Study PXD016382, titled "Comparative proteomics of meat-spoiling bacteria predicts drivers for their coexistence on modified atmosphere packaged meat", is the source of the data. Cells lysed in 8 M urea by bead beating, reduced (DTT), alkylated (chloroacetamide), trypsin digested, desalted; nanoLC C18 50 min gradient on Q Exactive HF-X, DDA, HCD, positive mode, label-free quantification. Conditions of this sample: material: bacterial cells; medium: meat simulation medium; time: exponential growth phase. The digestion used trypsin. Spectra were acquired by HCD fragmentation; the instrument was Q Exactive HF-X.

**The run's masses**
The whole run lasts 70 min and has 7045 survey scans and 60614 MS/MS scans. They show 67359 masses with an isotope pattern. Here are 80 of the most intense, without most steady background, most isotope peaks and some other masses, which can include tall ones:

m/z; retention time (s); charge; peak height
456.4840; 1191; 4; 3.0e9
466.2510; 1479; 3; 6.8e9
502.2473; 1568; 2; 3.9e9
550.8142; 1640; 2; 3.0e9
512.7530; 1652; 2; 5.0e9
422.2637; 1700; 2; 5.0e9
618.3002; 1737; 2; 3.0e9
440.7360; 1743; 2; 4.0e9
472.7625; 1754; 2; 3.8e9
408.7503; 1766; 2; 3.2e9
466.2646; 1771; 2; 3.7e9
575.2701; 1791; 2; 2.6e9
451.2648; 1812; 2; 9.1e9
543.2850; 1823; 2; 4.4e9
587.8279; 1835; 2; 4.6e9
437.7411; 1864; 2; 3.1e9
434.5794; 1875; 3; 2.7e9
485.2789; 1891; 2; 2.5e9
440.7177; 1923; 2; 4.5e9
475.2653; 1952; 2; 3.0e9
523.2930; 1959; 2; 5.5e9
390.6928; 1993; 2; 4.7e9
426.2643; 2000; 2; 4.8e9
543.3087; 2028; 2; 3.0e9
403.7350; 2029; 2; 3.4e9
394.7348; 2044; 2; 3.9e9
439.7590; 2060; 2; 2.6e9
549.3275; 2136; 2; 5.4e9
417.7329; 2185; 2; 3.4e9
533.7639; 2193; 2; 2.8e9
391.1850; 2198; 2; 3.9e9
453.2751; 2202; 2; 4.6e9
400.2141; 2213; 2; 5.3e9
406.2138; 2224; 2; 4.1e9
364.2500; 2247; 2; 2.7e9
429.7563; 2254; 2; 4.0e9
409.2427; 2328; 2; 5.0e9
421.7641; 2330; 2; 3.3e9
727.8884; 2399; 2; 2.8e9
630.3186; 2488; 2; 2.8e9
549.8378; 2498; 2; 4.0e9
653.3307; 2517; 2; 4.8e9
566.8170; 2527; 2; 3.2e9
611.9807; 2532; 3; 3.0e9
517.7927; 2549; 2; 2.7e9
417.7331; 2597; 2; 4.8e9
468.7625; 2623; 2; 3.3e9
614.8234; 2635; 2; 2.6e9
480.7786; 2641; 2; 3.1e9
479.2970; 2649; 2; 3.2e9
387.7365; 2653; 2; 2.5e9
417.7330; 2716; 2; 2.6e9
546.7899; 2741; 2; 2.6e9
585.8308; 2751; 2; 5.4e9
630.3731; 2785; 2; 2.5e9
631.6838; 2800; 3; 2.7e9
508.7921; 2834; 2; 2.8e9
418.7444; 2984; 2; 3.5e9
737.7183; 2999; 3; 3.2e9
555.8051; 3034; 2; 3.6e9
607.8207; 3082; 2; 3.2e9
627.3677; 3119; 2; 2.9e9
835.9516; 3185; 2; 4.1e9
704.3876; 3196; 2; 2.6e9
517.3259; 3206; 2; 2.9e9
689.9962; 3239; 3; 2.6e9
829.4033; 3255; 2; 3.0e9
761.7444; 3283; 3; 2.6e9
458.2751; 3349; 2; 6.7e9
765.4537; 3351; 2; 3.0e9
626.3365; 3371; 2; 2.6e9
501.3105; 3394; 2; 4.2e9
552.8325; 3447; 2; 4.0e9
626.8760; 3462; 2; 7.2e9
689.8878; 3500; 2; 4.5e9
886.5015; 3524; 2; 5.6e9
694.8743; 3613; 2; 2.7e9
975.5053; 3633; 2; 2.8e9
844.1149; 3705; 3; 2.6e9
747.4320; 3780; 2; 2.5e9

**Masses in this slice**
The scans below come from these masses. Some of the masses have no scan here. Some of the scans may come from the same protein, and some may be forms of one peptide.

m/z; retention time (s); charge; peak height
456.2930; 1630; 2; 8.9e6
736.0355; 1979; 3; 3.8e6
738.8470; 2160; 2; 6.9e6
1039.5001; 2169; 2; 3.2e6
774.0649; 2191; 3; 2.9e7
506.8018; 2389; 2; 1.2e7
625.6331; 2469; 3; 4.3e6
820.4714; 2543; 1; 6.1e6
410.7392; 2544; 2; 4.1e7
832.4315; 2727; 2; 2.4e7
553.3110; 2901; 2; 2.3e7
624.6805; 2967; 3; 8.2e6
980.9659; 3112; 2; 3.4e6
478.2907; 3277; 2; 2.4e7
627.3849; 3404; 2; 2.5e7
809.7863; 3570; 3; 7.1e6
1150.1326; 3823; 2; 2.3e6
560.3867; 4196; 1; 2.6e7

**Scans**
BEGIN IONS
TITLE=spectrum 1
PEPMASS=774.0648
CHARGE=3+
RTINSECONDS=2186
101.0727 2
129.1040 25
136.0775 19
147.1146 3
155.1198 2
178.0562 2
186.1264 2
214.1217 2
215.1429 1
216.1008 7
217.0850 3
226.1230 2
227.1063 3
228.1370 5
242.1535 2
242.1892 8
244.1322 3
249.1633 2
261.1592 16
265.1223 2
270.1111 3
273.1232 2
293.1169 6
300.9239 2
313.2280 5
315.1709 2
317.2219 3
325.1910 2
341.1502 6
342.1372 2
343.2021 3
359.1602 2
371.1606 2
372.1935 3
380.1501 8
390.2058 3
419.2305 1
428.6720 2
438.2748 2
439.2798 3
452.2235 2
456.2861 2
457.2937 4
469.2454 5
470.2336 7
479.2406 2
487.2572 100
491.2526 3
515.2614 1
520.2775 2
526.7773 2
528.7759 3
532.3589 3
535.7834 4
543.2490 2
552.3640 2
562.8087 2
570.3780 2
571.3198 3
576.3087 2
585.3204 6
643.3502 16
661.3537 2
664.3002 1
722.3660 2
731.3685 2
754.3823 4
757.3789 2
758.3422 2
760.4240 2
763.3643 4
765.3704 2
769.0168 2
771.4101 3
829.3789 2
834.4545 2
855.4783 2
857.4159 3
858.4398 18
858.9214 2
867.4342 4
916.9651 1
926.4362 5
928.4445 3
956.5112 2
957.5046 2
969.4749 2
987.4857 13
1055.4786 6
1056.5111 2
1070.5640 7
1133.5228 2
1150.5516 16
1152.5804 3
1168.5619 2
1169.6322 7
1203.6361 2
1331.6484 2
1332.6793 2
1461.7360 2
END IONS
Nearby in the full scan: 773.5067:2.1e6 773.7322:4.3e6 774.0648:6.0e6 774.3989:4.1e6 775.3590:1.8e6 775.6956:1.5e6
Fragment ions:
  101.0727 imm Q
  129.1040 y1-H2O
  136.0775 imm Y
  147.1146 y1
  186.1264 NV-CO internal
  214.1217 NV internal
  216.1008 TN internal
  217.0850 DT internal
  226.1230 APG internal
  227.1063 PE internal
  242.1892 b2
  244.1322 y4++
  261.1592 y2
  265.1223 YE-CO internal
  270.1111 PGD internal
  273.1232 SQG internal
  293.1169 YE internal
  313.2280 b3
  315.1709 TNV internal
  341.1502 PEN internal
  371.1606 PGDT internal
  372.1935 y3-H2O
  380.1501 YES internal
  390.2058 y3
  419.2305 b9-H2O++
  469.2454 y4-H2O
  470.2336 y4-NH3
  487.2572 y4
  526.7773 b11-H2O++
  535.7834 b11++
  543.2490 PGDTTA internal
  576.3087 b12-H2O++
  585.3204 b12++
  643.3502 y6
  722.3660 b14-H2O++
  731.3685 b14++
  754.3823 y7-NH3
  771.4101 y7
  858.4398 y8
  858.9214 b17-NH3++
  867.4342 b17++
  916.9651 b18++
  956.5112 b10
  969.4749 y9-H2O
  987.4857 y9
  1070.5640 b11
  1133.5228 y10-NH3
  1150.5516 y10
  1169.6322 b12
  1461.7360 b14
Likeliest peptide: IKAPGDTTATNVYESQGVPENK with an M+1 precursor (firm, 99%)
Source protein: ABC transporter permease (KIJ12_05435, A0A9Q3SXU4)

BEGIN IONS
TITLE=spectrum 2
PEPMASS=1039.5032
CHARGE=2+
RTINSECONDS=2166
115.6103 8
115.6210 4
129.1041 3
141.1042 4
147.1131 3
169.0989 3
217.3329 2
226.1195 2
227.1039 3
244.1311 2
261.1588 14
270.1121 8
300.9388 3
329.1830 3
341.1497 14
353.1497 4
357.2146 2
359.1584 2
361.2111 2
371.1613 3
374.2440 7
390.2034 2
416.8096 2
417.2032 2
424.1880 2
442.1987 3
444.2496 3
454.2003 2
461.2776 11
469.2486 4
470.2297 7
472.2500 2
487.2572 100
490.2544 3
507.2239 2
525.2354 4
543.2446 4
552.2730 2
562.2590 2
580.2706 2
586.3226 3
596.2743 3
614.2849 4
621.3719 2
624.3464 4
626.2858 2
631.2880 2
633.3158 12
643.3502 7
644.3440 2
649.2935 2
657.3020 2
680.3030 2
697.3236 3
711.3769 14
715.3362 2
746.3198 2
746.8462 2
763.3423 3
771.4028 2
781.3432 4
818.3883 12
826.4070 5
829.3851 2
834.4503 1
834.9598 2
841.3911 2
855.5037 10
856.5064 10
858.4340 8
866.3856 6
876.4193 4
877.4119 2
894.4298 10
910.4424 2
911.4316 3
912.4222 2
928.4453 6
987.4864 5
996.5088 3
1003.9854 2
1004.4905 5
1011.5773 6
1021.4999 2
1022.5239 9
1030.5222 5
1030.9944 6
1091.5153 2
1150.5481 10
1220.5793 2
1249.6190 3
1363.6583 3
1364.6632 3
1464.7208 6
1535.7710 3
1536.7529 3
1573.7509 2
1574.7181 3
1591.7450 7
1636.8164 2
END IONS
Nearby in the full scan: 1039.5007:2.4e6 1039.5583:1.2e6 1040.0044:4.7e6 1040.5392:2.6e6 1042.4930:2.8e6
Fragment ions:
  129.1041 y1-H2O
  141.1042 a2
  147.1131 y1
  169.0989 b2
  226.1195 b3
  227.1039 PE internal
  244.1311 y2-NH3
  261.1588 y2
  270.1121 PGD internal
  341.1497 b4
  371.1613 PGDT internal
  390.2034 y3
  424.1880 b5-H2O
  442.1987 b5
  469.2486 y4-H2O
  470.2297 y4-NH3
  487.2572 y4
  525.2354 b6-H2O
  543.2446 b6
  586.3226 y5
  596.2743 b7-H2O
  614.2849 b7
  643.3502 y6
  697.3236 b8-H2O
  715.3362 b8
  771.4028 y7
  829.3851 b9
  858.4340 y8
  910.4424 b10-H2O
  911.4316 b10-NH3
  928.4453 b10
  987.4864 y9
  1003.9854 y19++
  1004.4905 y19++ 13C
  1030.9944 precursor-NH3++
  1091.5153 b11
  1150.5481 y10
  1249.6190 y11
  1363.6583 y12
  1364.6632 y12 13C
  1464.7208 y13
  1535.7710 y14
  1573.7509 b16-H2O
  1574.7181 b16-NH3
  1591.7450 b16
  1636.8164 y15
Likeliest peptide: APGDTTATNVYESQGVPENK (firm, 99%)
Source protein: ABC transporter permease (KIJ12_05435, A0A9Q3SXU4)

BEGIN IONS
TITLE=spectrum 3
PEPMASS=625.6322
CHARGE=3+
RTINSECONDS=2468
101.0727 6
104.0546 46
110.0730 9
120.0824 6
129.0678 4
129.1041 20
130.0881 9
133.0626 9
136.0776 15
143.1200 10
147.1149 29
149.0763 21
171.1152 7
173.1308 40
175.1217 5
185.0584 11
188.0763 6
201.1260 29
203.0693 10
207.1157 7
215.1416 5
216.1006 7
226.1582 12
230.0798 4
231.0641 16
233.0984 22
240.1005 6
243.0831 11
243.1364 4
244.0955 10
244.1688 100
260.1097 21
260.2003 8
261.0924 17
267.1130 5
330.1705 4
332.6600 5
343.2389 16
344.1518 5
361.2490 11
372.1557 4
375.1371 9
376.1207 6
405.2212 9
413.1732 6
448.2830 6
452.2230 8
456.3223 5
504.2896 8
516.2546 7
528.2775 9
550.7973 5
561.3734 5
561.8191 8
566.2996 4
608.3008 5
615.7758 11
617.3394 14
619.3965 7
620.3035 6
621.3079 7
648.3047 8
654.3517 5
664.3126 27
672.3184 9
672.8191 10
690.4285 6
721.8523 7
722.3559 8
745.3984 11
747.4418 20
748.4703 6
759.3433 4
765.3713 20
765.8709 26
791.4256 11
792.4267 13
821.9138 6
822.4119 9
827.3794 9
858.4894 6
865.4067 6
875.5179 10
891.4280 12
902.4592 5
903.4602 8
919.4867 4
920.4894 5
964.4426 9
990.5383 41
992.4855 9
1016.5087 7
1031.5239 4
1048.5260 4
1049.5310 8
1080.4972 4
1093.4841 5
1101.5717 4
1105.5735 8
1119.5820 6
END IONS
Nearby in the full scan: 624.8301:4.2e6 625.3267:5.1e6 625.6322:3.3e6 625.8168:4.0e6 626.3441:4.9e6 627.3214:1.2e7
Fragment ions:
  110.0730 imm H
  136.0776 imm Y
  175.1217 y1
  203.0693 a2
  231.0641 b2
  332.6600 y5++
  344.1518 b3
  413.1732 b4-H2O
  615.7758 y9++
  664.3126 y5
  672.3184 y10++
  672.8191 y10++ 13C
  721.8523 y11++
  722.3559 y11++ 13C
  759.3433 b13-H2O++
  765.3713 y12++
  765.8709 y12++ 13C
  821.9138 y13++
  822.4119 y13++ 13C
  827.3794 y6
  891.4280 b8-H2O
  964.4426 y7
  1093.4841 y8
Likeliest peptide: DDLSVIHEHYPDNYR with an M+2 precursor (firm, 99%)
Source protein: carbonic anhydrase (C122C_1284, A0A9Q3XV99)

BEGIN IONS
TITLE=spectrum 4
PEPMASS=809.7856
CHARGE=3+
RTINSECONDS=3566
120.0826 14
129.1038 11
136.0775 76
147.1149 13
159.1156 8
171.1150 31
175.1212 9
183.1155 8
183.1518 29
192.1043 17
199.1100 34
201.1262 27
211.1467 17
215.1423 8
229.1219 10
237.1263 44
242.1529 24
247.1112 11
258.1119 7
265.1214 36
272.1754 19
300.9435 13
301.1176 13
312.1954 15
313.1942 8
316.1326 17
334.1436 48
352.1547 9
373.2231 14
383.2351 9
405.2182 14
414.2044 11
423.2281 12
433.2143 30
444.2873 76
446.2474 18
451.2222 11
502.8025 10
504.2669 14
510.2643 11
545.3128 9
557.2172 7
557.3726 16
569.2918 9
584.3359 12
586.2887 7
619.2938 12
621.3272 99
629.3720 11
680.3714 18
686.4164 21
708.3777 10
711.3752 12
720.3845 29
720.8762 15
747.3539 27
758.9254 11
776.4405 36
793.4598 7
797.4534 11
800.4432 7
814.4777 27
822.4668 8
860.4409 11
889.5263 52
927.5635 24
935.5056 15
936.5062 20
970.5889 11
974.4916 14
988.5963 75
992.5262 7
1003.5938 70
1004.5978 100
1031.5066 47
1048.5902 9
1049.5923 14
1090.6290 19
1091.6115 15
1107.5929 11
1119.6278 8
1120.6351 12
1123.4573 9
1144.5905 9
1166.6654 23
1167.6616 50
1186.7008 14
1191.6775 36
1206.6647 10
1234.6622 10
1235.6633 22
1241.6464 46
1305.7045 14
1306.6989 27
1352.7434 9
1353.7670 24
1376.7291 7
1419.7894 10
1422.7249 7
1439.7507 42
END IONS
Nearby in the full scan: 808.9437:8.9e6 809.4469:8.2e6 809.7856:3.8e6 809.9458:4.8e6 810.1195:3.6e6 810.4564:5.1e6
Fragment ions:
  120.0826 imm F
  175.1212 y1
  272.1754 y2
  373.2231 y3
  504.2669 y4
  619.2938 y5
  621.3272 y11++
  629.3720 b6
  711.3752 y13-H2O++
  720.3845 y13++
  747.3539 y6
  776.4405 b7
  860.4409 y7
  889.5263 b8
  970.5889 b9-H2O
  974.4916 y8
  988.5963 b9
  1031.5066 y9
  1144.5905 y10
  1186.7008 b11
  1241.6464 y11
  1422.7249 y13-NH3
  1439.7507 y13
Likeliest peptide: KQTGTLFLVPTPIGNLQDMTPR (firm, 99%)
Source protein: Ribosomal RNA small subunit methyltransferase I (rsmI, A0A9Q3XS98)
Likely co-fragmented peptide: TPIADALNLYLQER, charge 2, m/z 808.95; its peaks: b2 199.1100, b3 312.1954, b4 383.2351, y4 545.3128, y5 708.3777, y7 935.5056, y8 1048.5902, y9 1119.6278, y10 1234.6622, y11 1305.7045

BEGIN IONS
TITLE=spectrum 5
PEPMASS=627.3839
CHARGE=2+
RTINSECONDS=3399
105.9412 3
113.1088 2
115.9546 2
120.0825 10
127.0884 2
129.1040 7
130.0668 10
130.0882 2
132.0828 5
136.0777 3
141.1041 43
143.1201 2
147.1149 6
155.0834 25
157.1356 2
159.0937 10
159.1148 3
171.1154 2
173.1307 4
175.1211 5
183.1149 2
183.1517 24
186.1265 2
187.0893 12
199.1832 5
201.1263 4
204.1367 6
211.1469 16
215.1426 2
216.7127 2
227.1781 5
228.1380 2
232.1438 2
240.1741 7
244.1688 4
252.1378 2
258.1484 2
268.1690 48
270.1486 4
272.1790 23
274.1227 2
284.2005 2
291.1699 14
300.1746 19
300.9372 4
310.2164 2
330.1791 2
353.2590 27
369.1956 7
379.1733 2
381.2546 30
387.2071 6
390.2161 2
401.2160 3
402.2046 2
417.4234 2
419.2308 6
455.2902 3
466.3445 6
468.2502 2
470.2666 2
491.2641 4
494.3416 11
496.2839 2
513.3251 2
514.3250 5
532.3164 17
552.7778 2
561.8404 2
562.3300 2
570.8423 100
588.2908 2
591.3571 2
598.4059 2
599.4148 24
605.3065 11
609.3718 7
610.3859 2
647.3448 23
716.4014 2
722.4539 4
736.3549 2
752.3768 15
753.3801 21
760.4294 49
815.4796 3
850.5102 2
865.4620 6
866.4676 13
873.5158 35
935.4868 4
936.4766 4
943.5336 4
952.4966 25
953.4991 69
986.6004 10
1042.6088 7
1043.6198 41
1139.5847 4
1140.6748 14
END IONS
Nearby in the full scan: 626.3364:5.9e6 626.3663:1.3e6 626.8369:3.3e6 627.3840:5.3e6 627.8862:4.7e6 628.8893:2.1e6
Fragment ions:
  127.0884 PG-CO internal
  129.1040 y1-H2O
  130.0882 y1-NH3
  143.1201 GL-CO internal
  147.1149 y1
  155.0834 PG internal
  171.1154 GL internal
  183.1517 a2
  186.1265 y2-H2O
  199.1832 LI-CO internal
  204.1367 y2
  211.1469 b2
  227.1781 LI internal
  240.1741 a3
  268.1690 b3
  284.2005 GLI internal
  291.1699 y3
  353.2590 a4
  381.2546 b4
  401.2160 y4-H2O
  402.2046 y4-NH3
  419.2308 y4
  455.2902 LILD internal
  466.3445 a5
  470.2666 LDLQ internal
  494.3416 b5
  532.3164 y5
  561.8404 y11-H2O++
  562.3300 y11-NH3++
  570.8423 y11++
  609.3718 PGLILD internal
  647.3448 y6
  722.4539 b7
  760.4294 y7
  873.5158 y8
  986.6004 y9
  1043.6198 y10
  1140.6748 y11
Likeliest peptide: IPGLILDLQSGK (firm, 99%)
Source protein: Ribosomal RNA small subunit methyltransferase I (rsmI, A0A9Q3XS98)
Likely co-fragmented peptide: LWSLFNTTNR, charge 2, m/z 626.34; its peaks: y1 175.1211, b2 300.1746, b3 387.2071, y3 390.2161, y4 491.2641, y5 605.3065, y6 752.3768, y7 865.4620, y8 952.4966

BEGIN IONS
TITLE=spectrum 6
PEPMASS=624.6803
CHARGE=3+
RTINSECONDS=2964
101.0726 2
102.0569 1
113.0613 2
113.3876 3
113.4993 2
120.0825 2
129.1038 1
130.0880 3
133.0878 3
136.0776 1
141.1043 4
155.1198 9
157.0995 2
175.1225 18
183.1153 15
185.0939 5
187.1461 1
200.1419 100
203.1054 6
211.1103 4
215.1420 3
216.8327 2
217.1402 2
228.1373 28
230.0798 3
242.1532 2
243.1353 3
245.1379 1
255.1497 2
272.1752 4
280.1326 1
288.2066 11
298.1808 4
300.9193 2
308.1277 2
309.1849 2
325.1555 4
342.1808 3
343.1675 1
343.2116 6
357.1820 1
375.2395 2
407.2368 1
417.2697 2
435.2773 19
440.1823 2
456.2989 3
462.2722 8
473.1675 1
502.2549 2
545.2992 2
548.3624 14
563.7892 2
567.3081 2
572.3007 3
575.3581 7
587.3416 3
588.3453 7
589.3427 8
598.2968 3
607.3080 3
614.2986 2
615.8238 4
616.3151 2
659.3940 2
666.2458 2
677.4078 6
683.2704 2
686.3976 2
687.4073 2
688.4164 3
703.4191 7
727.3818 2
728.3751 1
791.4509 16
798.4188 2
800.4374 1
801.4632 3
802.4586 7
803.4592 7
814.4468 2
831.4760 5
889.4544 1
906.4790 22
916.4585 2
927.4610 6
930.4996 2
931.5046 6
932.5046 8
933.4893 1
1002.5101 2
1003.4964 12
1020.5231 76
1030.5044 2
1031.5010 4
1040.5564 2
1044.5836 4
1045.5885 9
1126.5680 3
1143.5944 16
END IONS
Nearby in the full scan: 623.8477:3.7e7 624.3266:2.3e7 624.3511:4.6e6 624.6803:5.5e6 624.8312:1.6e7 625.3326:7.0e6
Fragment ions:
  101.0726 imm Q
  102.0569 imm E
  175.1225 y1
  288.2066 y2
  343.2116 y6-H2O++
  375.2395 y3
  407.2368 y7-H2O++
  462.2722 y4
  575.3581 y5
  614.2986 b5
  686.3976 y6-NH3
  687.4073 y6-NH3 13C
  703.4191 y6
  727.3818 b6
  798.4188 b7
  814.4468 y7-NH3
  831.4760 y7
  927.4610 b8
  1040.5564 b9
Likeliest peptide: KNNEQLAELQQLSSIR with an M+1 precursor (good, 90%)
Source protein: Ribosomal RNA small subunit methyltransferase I (rsmI, A0A9Q3XS98)

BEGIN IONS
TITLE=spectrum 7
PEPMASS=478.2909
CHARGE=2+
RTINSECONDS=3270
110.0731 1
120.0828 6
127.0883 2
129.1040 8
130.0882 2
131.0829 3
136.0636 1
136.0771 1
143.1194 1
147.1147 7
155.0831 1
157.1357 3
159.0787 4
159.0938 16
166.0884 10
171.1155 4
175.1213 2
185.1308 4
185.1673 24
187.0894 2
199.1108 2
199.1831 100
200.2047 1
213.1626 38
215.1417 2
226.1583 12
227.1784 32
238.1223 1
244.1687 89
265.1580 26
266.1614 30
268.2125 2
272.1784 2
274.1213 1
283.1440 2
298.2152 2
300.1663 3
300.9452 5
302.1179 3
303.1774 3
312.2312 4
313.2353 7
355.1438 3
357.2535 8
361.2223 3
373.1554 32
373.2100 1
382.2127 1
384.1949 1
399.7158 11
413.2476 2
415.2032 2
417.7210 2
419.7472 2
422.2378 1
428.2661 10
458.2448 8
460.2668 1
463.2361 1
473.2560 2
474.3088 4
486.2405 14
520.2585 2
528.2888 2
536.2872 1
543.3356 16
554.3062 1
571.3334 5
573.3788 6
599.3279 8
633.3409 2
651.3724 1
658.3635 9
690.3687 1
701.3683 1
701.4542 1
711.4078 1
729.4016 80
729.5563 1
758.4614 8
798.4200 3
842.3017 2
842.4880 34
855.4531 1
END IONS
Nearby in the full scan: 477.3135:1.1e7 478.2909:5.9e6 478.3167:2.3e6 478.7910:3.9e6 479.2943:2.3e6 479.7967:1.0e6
Fragment ions:
  129.1040 y1-H2O
  130.0882 y1-NH3
  147.1147 y1
  157.1357 LA-CO internal
  159.0938 imm W
  185.1308 LA internal
  199.1831 a2
  226.1583 y2-H2O
  227.1784 b2
  244.1687 y2
  274.1213 DW-CO internal
  298.2152 b3
  302.1179 DW internal
  357.2535 y3
  373.1554 ADW internal
  413.2476 b4
  415.2032 DWL internal
  486.2405 LADW internal
  543.3356 y4
  571.3334 a5
  599.3279 b5
  658.3635 y5
  729.4016 y6
  842.4880 y7
Likeliest peptide: ILADWLPK (firm, 99%)
Source protein: carbonic anhydrase (C122C_1284, A0A9Q3XV99)

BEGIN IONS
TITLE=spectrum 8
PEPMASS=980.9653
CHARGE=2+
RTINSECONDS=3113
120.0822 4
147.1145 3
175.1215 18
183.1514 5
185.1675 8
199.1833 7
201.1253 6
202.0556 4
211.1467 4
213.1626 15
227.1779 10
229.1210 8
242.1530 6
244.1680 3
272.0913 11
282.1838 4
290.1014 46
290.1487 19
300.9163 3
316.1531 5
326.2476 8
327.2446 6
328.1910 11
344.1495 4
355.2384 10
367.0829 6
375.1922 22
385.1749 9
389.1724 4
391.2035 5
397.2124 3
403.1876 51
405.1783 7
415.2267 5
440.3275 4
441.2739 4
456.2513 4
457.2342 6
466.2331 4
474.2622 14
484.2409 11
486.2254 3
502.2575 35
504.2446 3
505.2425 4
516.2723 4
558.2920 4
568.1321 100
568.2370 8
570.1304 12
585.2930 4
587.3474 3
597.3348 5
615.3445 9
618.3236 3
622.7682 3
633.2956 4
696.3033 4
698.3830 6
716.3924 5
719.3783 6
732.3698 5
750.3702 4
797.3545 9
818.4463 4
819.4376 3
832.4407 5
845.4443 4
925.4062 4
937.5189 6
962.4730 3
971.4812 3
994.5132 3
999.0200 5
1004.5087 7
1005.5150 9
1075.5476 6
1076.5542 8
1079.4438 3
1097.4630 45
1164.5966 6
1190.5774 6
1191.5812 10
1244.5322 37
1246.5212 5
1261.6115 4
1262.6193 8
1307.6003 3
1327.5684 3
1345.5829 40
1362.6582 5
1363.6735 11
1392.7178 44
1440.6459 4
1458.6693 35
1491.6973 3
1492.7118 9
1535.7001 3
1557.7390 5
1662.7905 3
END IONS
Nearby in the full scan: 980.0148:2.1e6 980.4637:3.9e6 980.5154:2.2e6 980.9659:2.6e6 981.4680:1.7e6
Fragment ions:
  120.0822 imm F
  175.1215 y1
  185.1675 LV-CO internal
  201.1253 DL-CO internal
  213.1626 LV internal
  229.1210 DL internal
  272.0913 b3-H2O
  290.1014 b3
  290.1487 y2
  316.1531 SDL internal
  326.2476 LVL internal
  328.1910 DLV internal
  375.1922 a4
  385.1749 b4-H2O
  403.1876 b4
  405.1783 y3
  415.2267 SDLV internal
  441.2739 DLVL internal
  474.2622 a5
  502.2575 b5
  587.3474 a6
  597.3348 b6-H2O
  615.3445 b6
  622.7682 y10++
  696.3033 y5
  698.3830 b7-H2O
  716.3924 b7
  797.3545 y6
  845.4443 b8-H2O
  925.4062 y7
  1079.4438 y9-H2O
  1097.4630 y9
  1244.5322 y10
  1327.5684 y11-H2O
  1345.5829 y11
  1440.6459 y12-H2O
  1458.6693 y12
  1557.7390 y13
Likeliest peptide: SSDLVLTFN(+0.98)GQTQYDDR with an M+1 precursor (good, 90%)
Source protein: carbonic anhydrase (C122C_1284, A0A9Q3XV99)

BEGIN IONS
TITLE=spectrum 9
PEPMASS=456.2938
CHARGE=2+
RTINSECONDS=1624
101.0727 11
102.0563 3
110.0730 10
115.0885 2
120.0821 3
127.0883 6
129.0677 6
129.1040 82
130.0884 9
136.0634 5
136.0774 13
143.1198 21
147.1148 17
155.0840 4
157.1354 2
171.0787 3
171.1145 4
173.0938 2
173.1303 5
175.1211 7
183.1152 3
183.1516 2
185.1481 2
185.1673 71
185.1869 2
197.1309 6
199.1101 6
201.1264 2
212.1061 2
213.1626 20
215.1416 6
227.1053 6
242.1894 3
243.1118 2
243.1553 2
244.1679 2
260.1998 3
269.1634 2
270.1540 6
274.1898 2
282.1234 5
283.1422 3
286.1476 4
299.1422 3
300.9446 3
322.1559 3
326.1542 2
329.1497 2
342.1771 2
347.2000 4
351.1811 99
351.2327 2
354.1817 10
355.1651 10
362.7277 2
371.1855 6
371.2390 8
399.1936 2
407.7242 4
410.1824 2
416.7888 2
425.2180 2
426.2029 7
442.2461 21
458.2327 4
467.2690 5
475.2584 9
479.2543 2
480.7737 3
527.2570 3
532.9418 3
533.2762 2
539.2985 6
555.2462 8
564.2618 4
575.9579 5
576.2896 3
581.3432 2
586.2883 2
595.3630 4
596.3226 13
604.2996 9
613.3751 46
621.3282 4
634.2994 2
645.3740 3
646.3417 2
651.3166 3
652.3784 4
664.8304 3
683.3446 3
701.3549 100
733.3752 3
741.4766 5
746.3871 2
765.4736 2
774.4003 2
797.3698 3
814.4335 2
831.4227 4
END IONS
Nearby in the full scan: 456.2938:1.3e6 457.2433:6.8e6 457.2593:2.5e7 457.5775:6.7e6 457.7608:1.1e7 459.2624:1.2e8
Fragment ions:
  129.1040 y1-H2O
  130.0884 y1-NH3
  143.1198 a2
  147.1148 y1
  171.1145 b2
  242.1894 y2-H2O
  260.1998 y2
  362.7277 y7-NH3++
  371.2390 y7++
  581.3432 b6
  613.3751 y6
  652.3784 b7
  741.4766 y7
  765.4736 b8
Likeliest peptide: GLKPNAAIK (good, 90%)
Source protein: Ribosomal RNA small subunit methyltransferase I (rsmI, A0A9Q3XS98)

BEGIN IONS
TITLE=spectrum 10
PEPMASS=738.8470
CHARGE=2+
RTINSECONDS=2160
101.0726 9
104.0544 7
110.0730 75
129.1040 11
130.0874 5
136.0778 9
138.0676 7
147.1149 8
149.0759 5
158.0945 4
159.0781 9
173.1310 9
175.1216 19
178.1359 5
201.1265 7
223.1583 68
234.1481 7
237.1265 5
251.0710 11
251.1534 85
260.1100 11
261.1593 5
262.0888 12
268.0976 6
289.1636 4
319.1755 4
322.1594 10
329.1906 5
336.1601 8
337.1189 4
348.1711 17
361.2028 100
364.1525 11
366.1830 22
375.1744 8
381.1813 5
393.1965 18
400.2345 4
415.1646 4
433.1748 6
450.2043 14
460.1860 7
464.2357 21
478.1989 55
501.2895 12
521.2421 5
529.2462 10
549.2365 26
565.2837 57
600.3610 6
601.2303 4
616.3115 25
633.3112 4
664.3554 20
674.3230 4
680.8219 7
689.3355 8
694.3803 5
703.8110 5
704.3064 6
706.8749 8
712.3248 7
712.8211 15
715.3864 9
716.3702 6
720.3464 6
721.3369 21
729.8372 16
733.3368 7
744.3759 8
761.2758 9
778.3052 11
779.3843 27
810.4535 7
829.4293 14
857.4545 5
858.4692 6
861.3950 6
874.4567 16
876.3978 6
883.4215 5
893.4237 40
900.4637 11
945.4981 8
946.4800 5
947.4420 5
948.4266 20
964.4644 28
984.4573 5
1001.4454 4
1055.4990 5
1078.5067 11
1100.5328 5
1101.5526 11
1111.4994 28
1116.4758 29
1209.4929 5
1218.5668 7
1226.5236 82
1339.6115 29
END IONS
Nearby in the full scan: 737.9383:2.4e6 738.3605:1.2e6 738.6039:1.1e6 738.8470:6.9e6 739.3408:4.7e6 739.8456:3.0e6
Fragment ions:
  101.0726 imm Q
  110.0730 imm H
  136.0778 imm Y
  158.0945 y1-NH3
  175.1216 y1
  223.1583 a2
  251.1534 b2
  348.1711 b3-H2O
  361.2028 y2
  366.1830 b3
  529.2462 b4
  729.8372 precursor-H2O++
  733.3368 y5
  861.3950 y6
  948.4266 y7
  1001.4454 b8
  1111.4994 y8
  1116.4758 b9
  1209.4929 y9-NH3
  1226.5236 y9
  1339.6115 y10
Likeliest peptide: HLDYSQQEDWR (good, 90%)
Source protein: carbonic anhydrase (C122C_1284, A0A9Q3XV99)

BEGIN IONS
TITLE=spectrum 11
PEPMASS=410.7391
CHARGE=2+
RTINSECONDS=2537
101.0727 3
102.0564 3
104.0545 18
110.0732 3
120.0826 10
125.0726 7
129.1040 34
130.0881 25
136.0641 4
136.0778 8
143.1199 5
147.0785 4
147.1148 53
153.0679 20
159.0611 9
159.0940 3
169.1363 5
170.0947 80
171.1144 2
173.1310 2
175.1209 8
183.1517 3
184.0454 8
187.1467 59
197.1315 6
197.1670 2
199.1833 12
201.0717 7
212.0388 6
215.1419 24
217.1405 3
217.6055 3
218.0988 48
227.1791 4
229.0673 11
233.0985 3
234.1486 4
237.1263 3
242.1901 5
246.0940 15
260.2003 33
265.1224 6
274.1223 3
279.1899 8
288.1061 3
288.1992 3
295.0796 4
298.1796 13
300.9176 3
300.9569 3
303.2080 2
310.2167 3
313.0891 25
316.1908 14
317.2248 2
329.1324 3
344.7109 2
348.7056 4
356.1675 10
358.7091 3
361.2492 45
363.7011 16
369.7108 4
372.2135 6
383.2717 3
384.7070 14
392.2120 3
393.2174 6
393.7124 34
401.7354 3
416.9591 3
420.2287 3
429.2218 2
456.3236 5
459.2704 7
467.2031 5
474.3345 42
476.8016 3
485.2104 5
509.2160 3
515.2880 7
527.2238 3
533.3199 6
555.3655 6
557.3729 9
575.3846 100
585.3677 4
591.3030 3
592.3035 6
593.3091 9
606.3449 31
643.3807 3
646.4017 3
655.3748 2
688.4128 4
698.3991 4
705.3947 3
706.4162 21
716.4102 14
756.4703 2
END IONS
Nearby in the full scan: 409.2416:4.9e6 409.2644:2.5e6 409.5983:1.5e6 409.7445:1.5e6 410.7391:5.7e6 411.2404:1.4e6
Fragment ions:
  104.0545 imm M
  129.1040 y1-H2O
  130.0881 y1-NH3
  147.1148 y1
  218.0988 a2
  229.0673 b2-NH3
  242.1901 y2-H2O
  246.0940 b2
  260.2003 y2
  279.1899 y5-H2O++
  288.1992 y5++
  298.1796 TLT-H2O internal
  316.1908 TLT internal
  329.1324 b3-H2O
  344.7109 y6-H2O++
  361.2492 y3
  401.7354 precursor-H2O++
  456.3236 y4-H2O
  474.3345 y4
  557.3729 y5-H2O
  575.3846 y5
  688.4128 y6-H2O
Likeliest peptide: NMTLTLK (firm, 99%)
Source protein: ABC transporter permease (KIJ12_05435, A0A9Q3SXU4)

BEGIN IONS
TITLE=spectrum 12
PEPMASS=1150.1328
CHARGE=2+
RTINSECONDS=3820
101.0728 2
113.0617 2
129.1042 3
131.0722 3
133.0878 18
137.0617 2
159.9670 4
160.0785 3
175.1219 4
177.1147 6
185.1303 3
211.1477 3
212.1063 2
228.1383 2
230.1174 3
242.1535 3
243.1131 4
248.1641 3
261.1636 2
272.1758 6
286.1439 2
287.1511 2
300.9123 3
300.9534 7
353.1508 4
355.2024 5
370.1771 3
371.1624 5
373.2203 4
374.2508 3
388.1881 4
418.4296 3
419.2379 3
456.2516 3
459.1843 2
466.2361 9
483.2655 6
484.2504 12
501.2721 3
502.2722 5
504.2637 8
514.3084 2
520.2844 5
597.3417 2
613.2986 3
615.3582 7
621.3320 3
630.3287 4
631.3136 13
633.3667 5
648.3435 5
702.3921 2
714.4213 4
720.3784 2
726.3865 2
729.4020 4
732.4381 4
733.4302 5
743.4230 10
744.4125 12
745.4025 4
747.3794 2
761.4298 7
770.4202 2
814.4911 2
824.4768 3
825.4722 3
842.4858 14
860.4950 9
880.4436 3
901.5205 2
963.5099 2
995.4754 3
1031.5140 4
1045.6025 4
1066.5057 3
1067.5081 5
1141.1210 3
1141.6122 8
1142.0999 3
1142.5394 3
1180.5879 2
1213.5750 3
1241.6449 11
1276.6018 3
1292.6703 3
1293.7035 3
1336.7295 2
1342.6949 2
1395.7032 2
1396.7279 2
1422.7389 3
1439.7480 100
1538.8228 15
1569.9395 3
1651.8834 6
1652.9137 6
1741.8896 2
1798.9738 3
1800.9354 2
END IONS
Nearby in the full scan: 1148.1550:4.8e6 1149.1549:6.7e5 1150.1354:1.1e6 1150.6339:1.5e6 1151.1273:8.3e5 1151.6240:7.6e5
Compared with scan 4, this peptide measures about 128.08 Da lighter. Recurring here: that scan's y2, y3, y4, y9, y11, y11++, y13 and y13++. Moved by the same mass: scan 4's b7 to 648.3435 (b6 here), b8 to 761.4298 (b7 here), b9 to 860.4950 (b8 here).
Fragment ions:
  101.0728 a1
  175.1219 y1
  211.1477 PI internal
  212.1063 b2-H2O
  228.1383 NL internal
  230.1174 b2
  242.1535 LQ internal
  261.1636 LF internal
  272.1758 y2
  370.1771 b4-H2O
  371.1624 b4-NH3
  373.2203 y3
  374.2508 LFL internal
  388.1881 b4
  483.2655 b5-H2O
  484.2504 b5-NH3
  501.2721 b5
  504.2637 y4
  621.3320 y11++
  630.3287 b6-H2O
  631.3136 b6-NH3
  648.3435 b6
  720.3784 y13++
  733.4302 a7
  743.4230 b7-H2O
  744.4125 b7-NH3
  761.4298 b7
  842.4858 b8-H2O
  860.4950 b8
  1031.5140 y9
  1141.1210 precursor-H2O++
  1141.6122 precursor-NH3++
  1241.6449 y11
  1342.6949 y12
  1422.7389 y13-NH3
  1439.7480 y13
  1538.8228 y14
  1651.8834 y15
  1798.9738 y16
Likeliest peptide: QTGTLFLVPTPIGNLQDMTPR (good, 90%)
Source protein: Ribosomal RNA small subunit methyltransferase I (rsmI, A0A9Q3XS98)

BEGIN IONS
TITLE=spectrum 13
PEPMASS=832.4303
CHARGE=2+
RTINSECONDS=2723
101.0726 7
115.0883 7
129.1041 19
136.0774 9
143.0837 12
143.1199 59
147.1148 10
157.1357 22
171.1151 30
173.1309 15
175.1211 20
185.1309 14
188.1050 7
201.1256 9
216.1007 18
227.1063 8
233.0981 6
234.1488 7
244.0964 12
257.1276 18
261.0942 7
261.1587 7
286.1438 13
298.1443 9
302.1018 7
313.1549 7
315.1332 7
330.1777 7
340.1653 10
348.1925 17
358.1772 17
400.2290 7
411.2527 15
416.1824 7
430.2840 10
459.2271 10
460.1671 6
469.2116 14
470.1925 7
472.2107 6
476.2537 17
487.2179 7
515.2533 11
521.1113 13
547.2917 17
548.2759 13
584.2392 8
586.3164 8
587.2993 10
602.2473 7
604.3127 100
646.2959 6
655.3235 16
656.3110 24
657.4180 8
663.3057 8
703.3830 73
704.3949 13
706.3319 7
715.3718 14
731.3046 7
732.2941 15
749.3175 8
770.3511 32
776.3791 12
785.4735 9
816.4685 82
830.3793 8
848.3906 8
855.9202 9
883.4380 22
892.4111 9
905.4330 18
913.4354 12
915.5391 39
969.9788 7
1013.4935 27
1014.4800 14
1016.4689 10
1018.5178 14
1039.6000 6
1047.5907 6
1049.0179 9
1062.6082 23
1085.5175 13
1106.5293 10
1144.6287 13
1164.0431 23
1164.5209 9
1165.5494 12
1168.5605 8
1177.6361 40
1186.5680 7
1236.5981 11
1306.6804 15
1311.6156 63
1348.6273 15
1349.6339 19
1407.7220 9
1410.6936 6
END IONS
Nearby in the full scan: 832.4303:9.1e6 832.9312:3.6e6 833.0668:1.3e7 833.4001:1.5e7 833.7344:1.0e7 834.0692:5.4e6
Fragment ions:
  101.0726 imm Q
  115.0883 a2
  129.1041 y1-H2O
  143.0837 b2
  147.1148 y1
  234.1488 y2
  257.1276 b3
  330.1777 y3-H2O
  340.1653 b4-H2O
  348.1925 y3
  358.1772 b4
  400.2290 y8-NH3++
  416.1824 ANTE internal
  459.2271 y4-NH3
  469.2116 b5-H2O
  470.1925 b5-NH3
  476.2537 y4
  487.2179 b5
  547.2917 y5
  584.2392 b6-H2O
  602.2473 b6
  604.3127 y6
  703.3830 y7
  731.3046 b7-H2O
  732.2941 b7-NH3
  749.3175 b7
  816.4685 y8
  830.3793 b8-H2O
  848.3906 b8
  915.5391 y9
  1062.6082 y10
  1177.6361 y11
  1306.6804 y12
  1407.7220 y13
Likeliest peptide: AANTEDFVIVGAQNSK (firm, 99%)
Source protein: ABC transporter permease (KIJ12_05435, A0A9Q3SXU4)
Likely co-fragmented peptide: AVDNASIDGDKVPEAMIDEDVHR, charge 3, m/z 832.74; its peaks: b2 171.1151, y1 175.1211, b3 286.1438, y3 411.2527, y5 655.3235, y6 770.3511, y7 883.4380, y8 1014.4800, y9 1085.5175, y11 1311.6156, y12 1410.6936

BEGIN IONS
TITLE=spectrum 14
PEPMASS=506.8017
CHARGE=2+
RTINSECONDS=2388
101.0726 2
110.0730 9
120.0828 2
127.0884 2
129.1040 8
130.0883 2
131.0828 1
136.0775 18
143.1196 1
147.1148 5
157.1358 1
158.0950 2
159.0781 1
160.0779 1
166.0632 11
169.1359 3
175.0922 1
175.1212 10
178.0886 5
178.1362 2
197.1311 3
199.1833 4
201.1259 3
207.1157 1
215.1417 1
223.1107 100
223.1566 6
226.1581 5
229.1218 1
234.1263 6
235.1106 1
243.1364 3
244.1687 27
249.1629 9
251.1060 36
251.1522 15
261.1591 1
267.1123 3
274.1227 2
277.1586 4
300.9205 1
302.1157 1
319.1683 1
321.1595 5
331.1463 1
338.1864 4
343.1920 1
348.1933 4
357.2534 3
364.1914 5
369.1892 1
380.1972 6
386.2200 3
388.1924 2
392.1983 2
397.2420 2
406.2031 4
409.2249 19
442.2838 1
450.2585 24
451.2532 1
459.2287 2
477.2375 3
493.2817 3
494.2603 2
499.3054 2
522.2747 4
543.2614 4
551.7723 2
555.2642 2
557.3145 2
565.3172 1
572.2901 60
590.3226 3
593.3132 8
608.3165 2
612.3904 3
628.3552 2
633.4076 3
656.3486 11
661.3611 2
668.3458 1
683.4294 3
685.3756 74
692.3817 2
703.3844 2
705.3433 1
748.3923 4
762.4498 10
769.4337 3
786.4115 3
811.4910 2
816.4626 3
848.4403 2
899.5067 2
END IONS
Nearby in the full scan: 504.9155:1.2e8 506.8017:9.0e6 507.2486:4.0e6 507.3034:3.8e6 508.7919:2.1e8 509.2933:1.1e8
Fragment ions:
  129.1040 y1-H2O
  130.0883 y1-NH3
  147.1148 y1
  199.1833 a2
  226.1581 y2-H2O
  244.1687 y2
  357.2534 y3
  450.2585 y7++
  628.3552 a5
  656.3486 b5
  769.4337 b6
  899.5067 y7
Likeliest peptide: ILAD(+57.02)WLPK (speculative, 30%); or (+57.02)-ILADWLPK (speculative, 5%)
Same sequence; the site is what is uncertain.
Source protein: carbonic anhydrase (C122C_1284, A0A9Q3XV99), if the peptide is right

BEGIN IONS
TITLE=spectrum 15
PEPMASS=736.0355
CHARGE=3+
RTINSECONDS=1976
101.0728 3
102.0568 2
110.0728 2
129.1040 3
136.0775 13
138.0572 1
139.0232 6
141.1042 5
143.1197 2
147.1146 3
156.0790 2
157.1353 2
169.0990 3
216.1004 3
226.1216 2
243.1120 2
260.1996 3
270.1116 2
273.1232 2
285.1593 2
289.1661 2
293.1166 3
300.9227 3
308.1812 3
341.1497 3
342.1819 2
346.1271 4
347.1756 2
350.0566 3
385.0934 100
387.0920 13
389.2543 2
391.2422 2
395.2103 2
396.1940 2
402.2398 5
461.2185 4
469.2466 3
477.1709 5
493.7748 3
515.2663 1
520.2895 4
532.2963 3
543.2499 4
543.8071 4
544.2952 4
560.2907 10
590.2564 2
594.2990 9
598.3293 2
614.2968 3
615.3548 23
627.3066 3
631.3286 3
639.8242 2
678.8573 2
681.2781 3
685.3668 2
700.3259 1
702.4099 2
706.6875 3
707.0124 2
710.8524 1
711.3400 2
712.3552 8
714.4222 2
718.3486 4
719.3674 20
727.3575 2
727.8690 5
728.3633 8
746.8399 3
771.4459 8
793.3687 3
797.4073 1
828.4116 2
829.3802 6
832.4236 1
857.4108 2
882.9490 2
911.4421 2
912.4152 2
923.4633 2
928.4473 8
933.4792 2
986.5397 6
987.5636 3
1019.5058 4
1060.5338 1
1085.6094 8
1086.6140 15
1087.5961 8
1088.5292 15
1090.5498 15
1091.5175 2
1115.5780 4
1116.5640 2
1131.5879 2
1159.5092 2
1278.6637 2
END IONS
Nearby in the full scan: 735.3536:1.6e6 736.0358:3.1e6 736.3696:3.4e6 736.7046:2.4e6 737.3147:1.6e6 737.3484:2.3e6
Against scan 2, this peptide measures about 128.09 Da heavier. The peaks in common include scan 2's b2, b3, b4, b6, b9, b10, b11 and y1. Shifted by that mass: that scan's y2 to 389.2543 (y3 here), y4 to 615.3548 (y5 here), y5 to 714.4222 (y6 here), y6 to 771.4459 (y7 here), y8 to 986.5397 (y9 here).
Fragment ions:
  101.0728 imm Q
  102.0568 imm E
  129.1040 y1-H2O
  136.0775 imm Y
  141.1042 a2
  147.1146 y1
  169.0990 b2
  226.1216 b3
  270.1116 PGD internal
  273.1232 SQG internal
  285.1593 QGV internal
  308.1812 y5++
  341.1497 b4
  389.2543 y3
  469.2466 PENK internal
  493.7748 y9++
  543.2499 b6
  598.3293 y5-NH3
  615.3548 y5
  639.8242 y11++
  712.3552 y20+++
  714.4222 y6
  771.4459 y7
  829.3802 b9
  832.4236 y15++
  882.9490 y16++
  928.4473 b10
  933.4792 y17++
  986.5397 y9
  1019.5058 y19++
  1091.5175 b11
  1115.5780 y10
  1278.6637 y11
Likeliest peptide: APGDTTATNVYESQGVPENKK (firm, 99%)
Source protein: ABC transporter permease (KIJ12_05435, A0A9Q3SXU4)

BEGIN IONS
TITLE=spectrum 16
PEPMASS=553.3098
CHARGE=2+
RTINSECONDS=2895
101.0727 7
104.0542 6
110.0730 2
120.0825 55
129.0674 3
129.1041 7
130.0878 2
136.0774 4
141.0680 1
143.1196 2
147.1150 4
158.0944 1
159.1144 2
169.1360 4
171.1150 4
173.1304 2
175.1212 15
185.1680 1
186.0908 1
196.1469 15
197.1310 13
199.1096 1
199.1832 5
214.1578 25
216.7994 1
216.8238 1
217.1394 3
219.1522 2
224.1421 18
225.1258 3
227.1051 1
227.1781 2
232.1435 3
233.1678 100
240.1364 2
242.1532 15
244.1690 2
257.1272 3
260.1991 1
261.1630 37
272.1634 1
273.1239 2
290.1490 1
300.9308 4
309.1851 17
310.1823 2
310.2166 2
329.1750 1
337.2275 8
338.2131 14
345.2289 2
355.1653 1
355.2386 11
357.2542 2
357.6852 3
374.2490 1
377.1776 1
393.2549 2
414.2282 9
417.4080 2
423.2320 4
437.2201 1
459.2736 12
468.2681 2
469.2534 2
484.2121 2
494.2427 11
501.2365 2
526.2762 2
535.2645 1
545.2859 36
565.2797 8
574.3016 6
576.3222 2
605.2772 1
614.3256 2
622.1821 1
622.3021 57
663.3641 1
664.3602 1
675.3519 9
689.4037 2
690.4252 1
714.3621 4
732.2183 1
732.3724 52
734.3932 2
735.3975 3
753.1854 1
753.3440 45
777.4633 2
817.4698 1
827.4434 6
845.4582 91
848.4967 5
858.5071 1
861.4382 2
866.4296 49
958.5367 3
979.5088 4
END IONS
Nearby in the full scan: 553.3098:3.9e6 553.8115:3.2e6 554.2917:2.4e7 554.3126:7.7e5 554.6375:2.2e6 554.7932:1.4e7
Fragment ions:
  120.0825 imm F
  143.1196 LG-CO internal
  158.0944 y1-NH3
  171.1150 LG internal
  175.1212 y1
  199.1832 IL-CO internal
  227.1781 IL internal
  232.1435 y2
  233.1678 a2
  261.1630 b2
  272.1634 LGT internal
  329.1750 y6-H2O++
  345.2289 y3
  357.6852 y7-H2O++
  374.2490 b3
  414.2282 y8-H2O++
  423.2320 y8++
  459.2736 y4
  574.3016 y5
  675.3519 y6
  714.3621 y7-H2O
  732.3724 y7
  827.4434 y8-H2O
  845.4582 y8
  958.5367 y9
Likeliest peptide: FILGTDNIGR (firm, 99%)
Source protein: ABC transporter permease (KIJ12_05435, A0A9Q3SXU4)
Likely co-fragmented peptide: QLLMGAGFDR, charge 2, m/z 554.29; its peaks: b2 242.1532, y2 290.1490, b3 355.2386, y3 437.2201, y4 494.2427, y5 565.2797, y6 622.3021, y7 753.3440, y8 866.4296, y9 979.5088

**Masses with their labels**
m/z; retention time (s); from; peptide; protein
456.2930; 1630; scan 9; GLKPNAAIK; rsmI
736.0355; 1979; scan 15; APGDTTATNVYESQGVPENKK; ABC transporter permease (A0A9Q3SXU4)
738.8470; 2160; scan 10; HLDYSQQEDWR; carbonic anhydrase (A0A9Q3XV99)
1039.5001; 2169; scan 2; APGDTTATNVYESQGVPENK; ABC transporter permease (A0A9Q3SXU4)
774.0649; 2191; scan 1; IKAPGDTTATNVYESQGVPENK with an M+1 precursor; ABC transporter permease (A0A9Q3SXU4)
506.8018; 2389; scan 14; ILAD(+57.02)WLPK (only a guess); carbonic anhydrase (A0A9Q3XV99), if the peptide is right
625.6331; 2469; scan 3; DDLSVIHEHYPDNYR with an M+2 precursor; carbonic anhydrase (A0A9Q3XV99)
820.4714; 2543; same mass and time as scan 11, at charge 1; NMTLTLK; ABC transporter permease (A0A9Q3SXU4)
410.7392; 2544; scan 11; NMTLTLK; ABC transporter permease (A0A9Q3SXU4)
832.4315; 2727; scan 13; AANTEDFVIVGAQNSK; ABC transporter permease (A0A9Q3SXU4)
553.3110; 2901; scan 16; FILGTDNIGR; ABC transporter permease (A0A9Q3SXU4)
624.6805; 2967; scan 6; KNNEQLAELQQLSSIR with an M+1 precursor; rsmI
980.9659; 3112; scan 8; SSDLVLTFN(+0.98)GQTQYDDR with an M+1 precursor; carbonic anhydrase (A0A9Q3XV99)
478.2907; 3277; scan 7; ILADWLPK; carbonic anhydrase (A0A9Q3XV99)
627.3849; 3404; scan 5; IPGLILDLQSGK; rsmI
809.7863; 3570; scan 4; KQTGTLFLVPTPIGNLQDMTPR; rsmI
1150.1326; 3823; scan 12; QTGTLFLVPTPIGNLQDMTPR; rsmI
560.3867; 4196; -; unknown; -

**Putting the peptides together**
- Scans 1, 2, 11, 13, 15 and 16: 6 peptides of ABC transporter permease (KIJ12_05435, A0A9Q3SXU4). These scans cover residues 2-17, 98-130 and 224-230 of its 343 residues.
- Scans 3, 7, 8 and 10: 4 peptides of carbonic anhydrase (C122C_1284, A0A9Q3XV99). These scans cover residues 3-13, 37-53, 136-143 and 177-191 of its 208 residues. Scan 14 may belong here too.
- Scans 4, 5, 6, 9 and 12: 5 peptides of Ribosomal RNA small subunit methyltransferase I (rsmI, A0A9Q3XS98). These scans cover residues 10-31, 75-86, 149-164 and 262-270 of its 291 residues.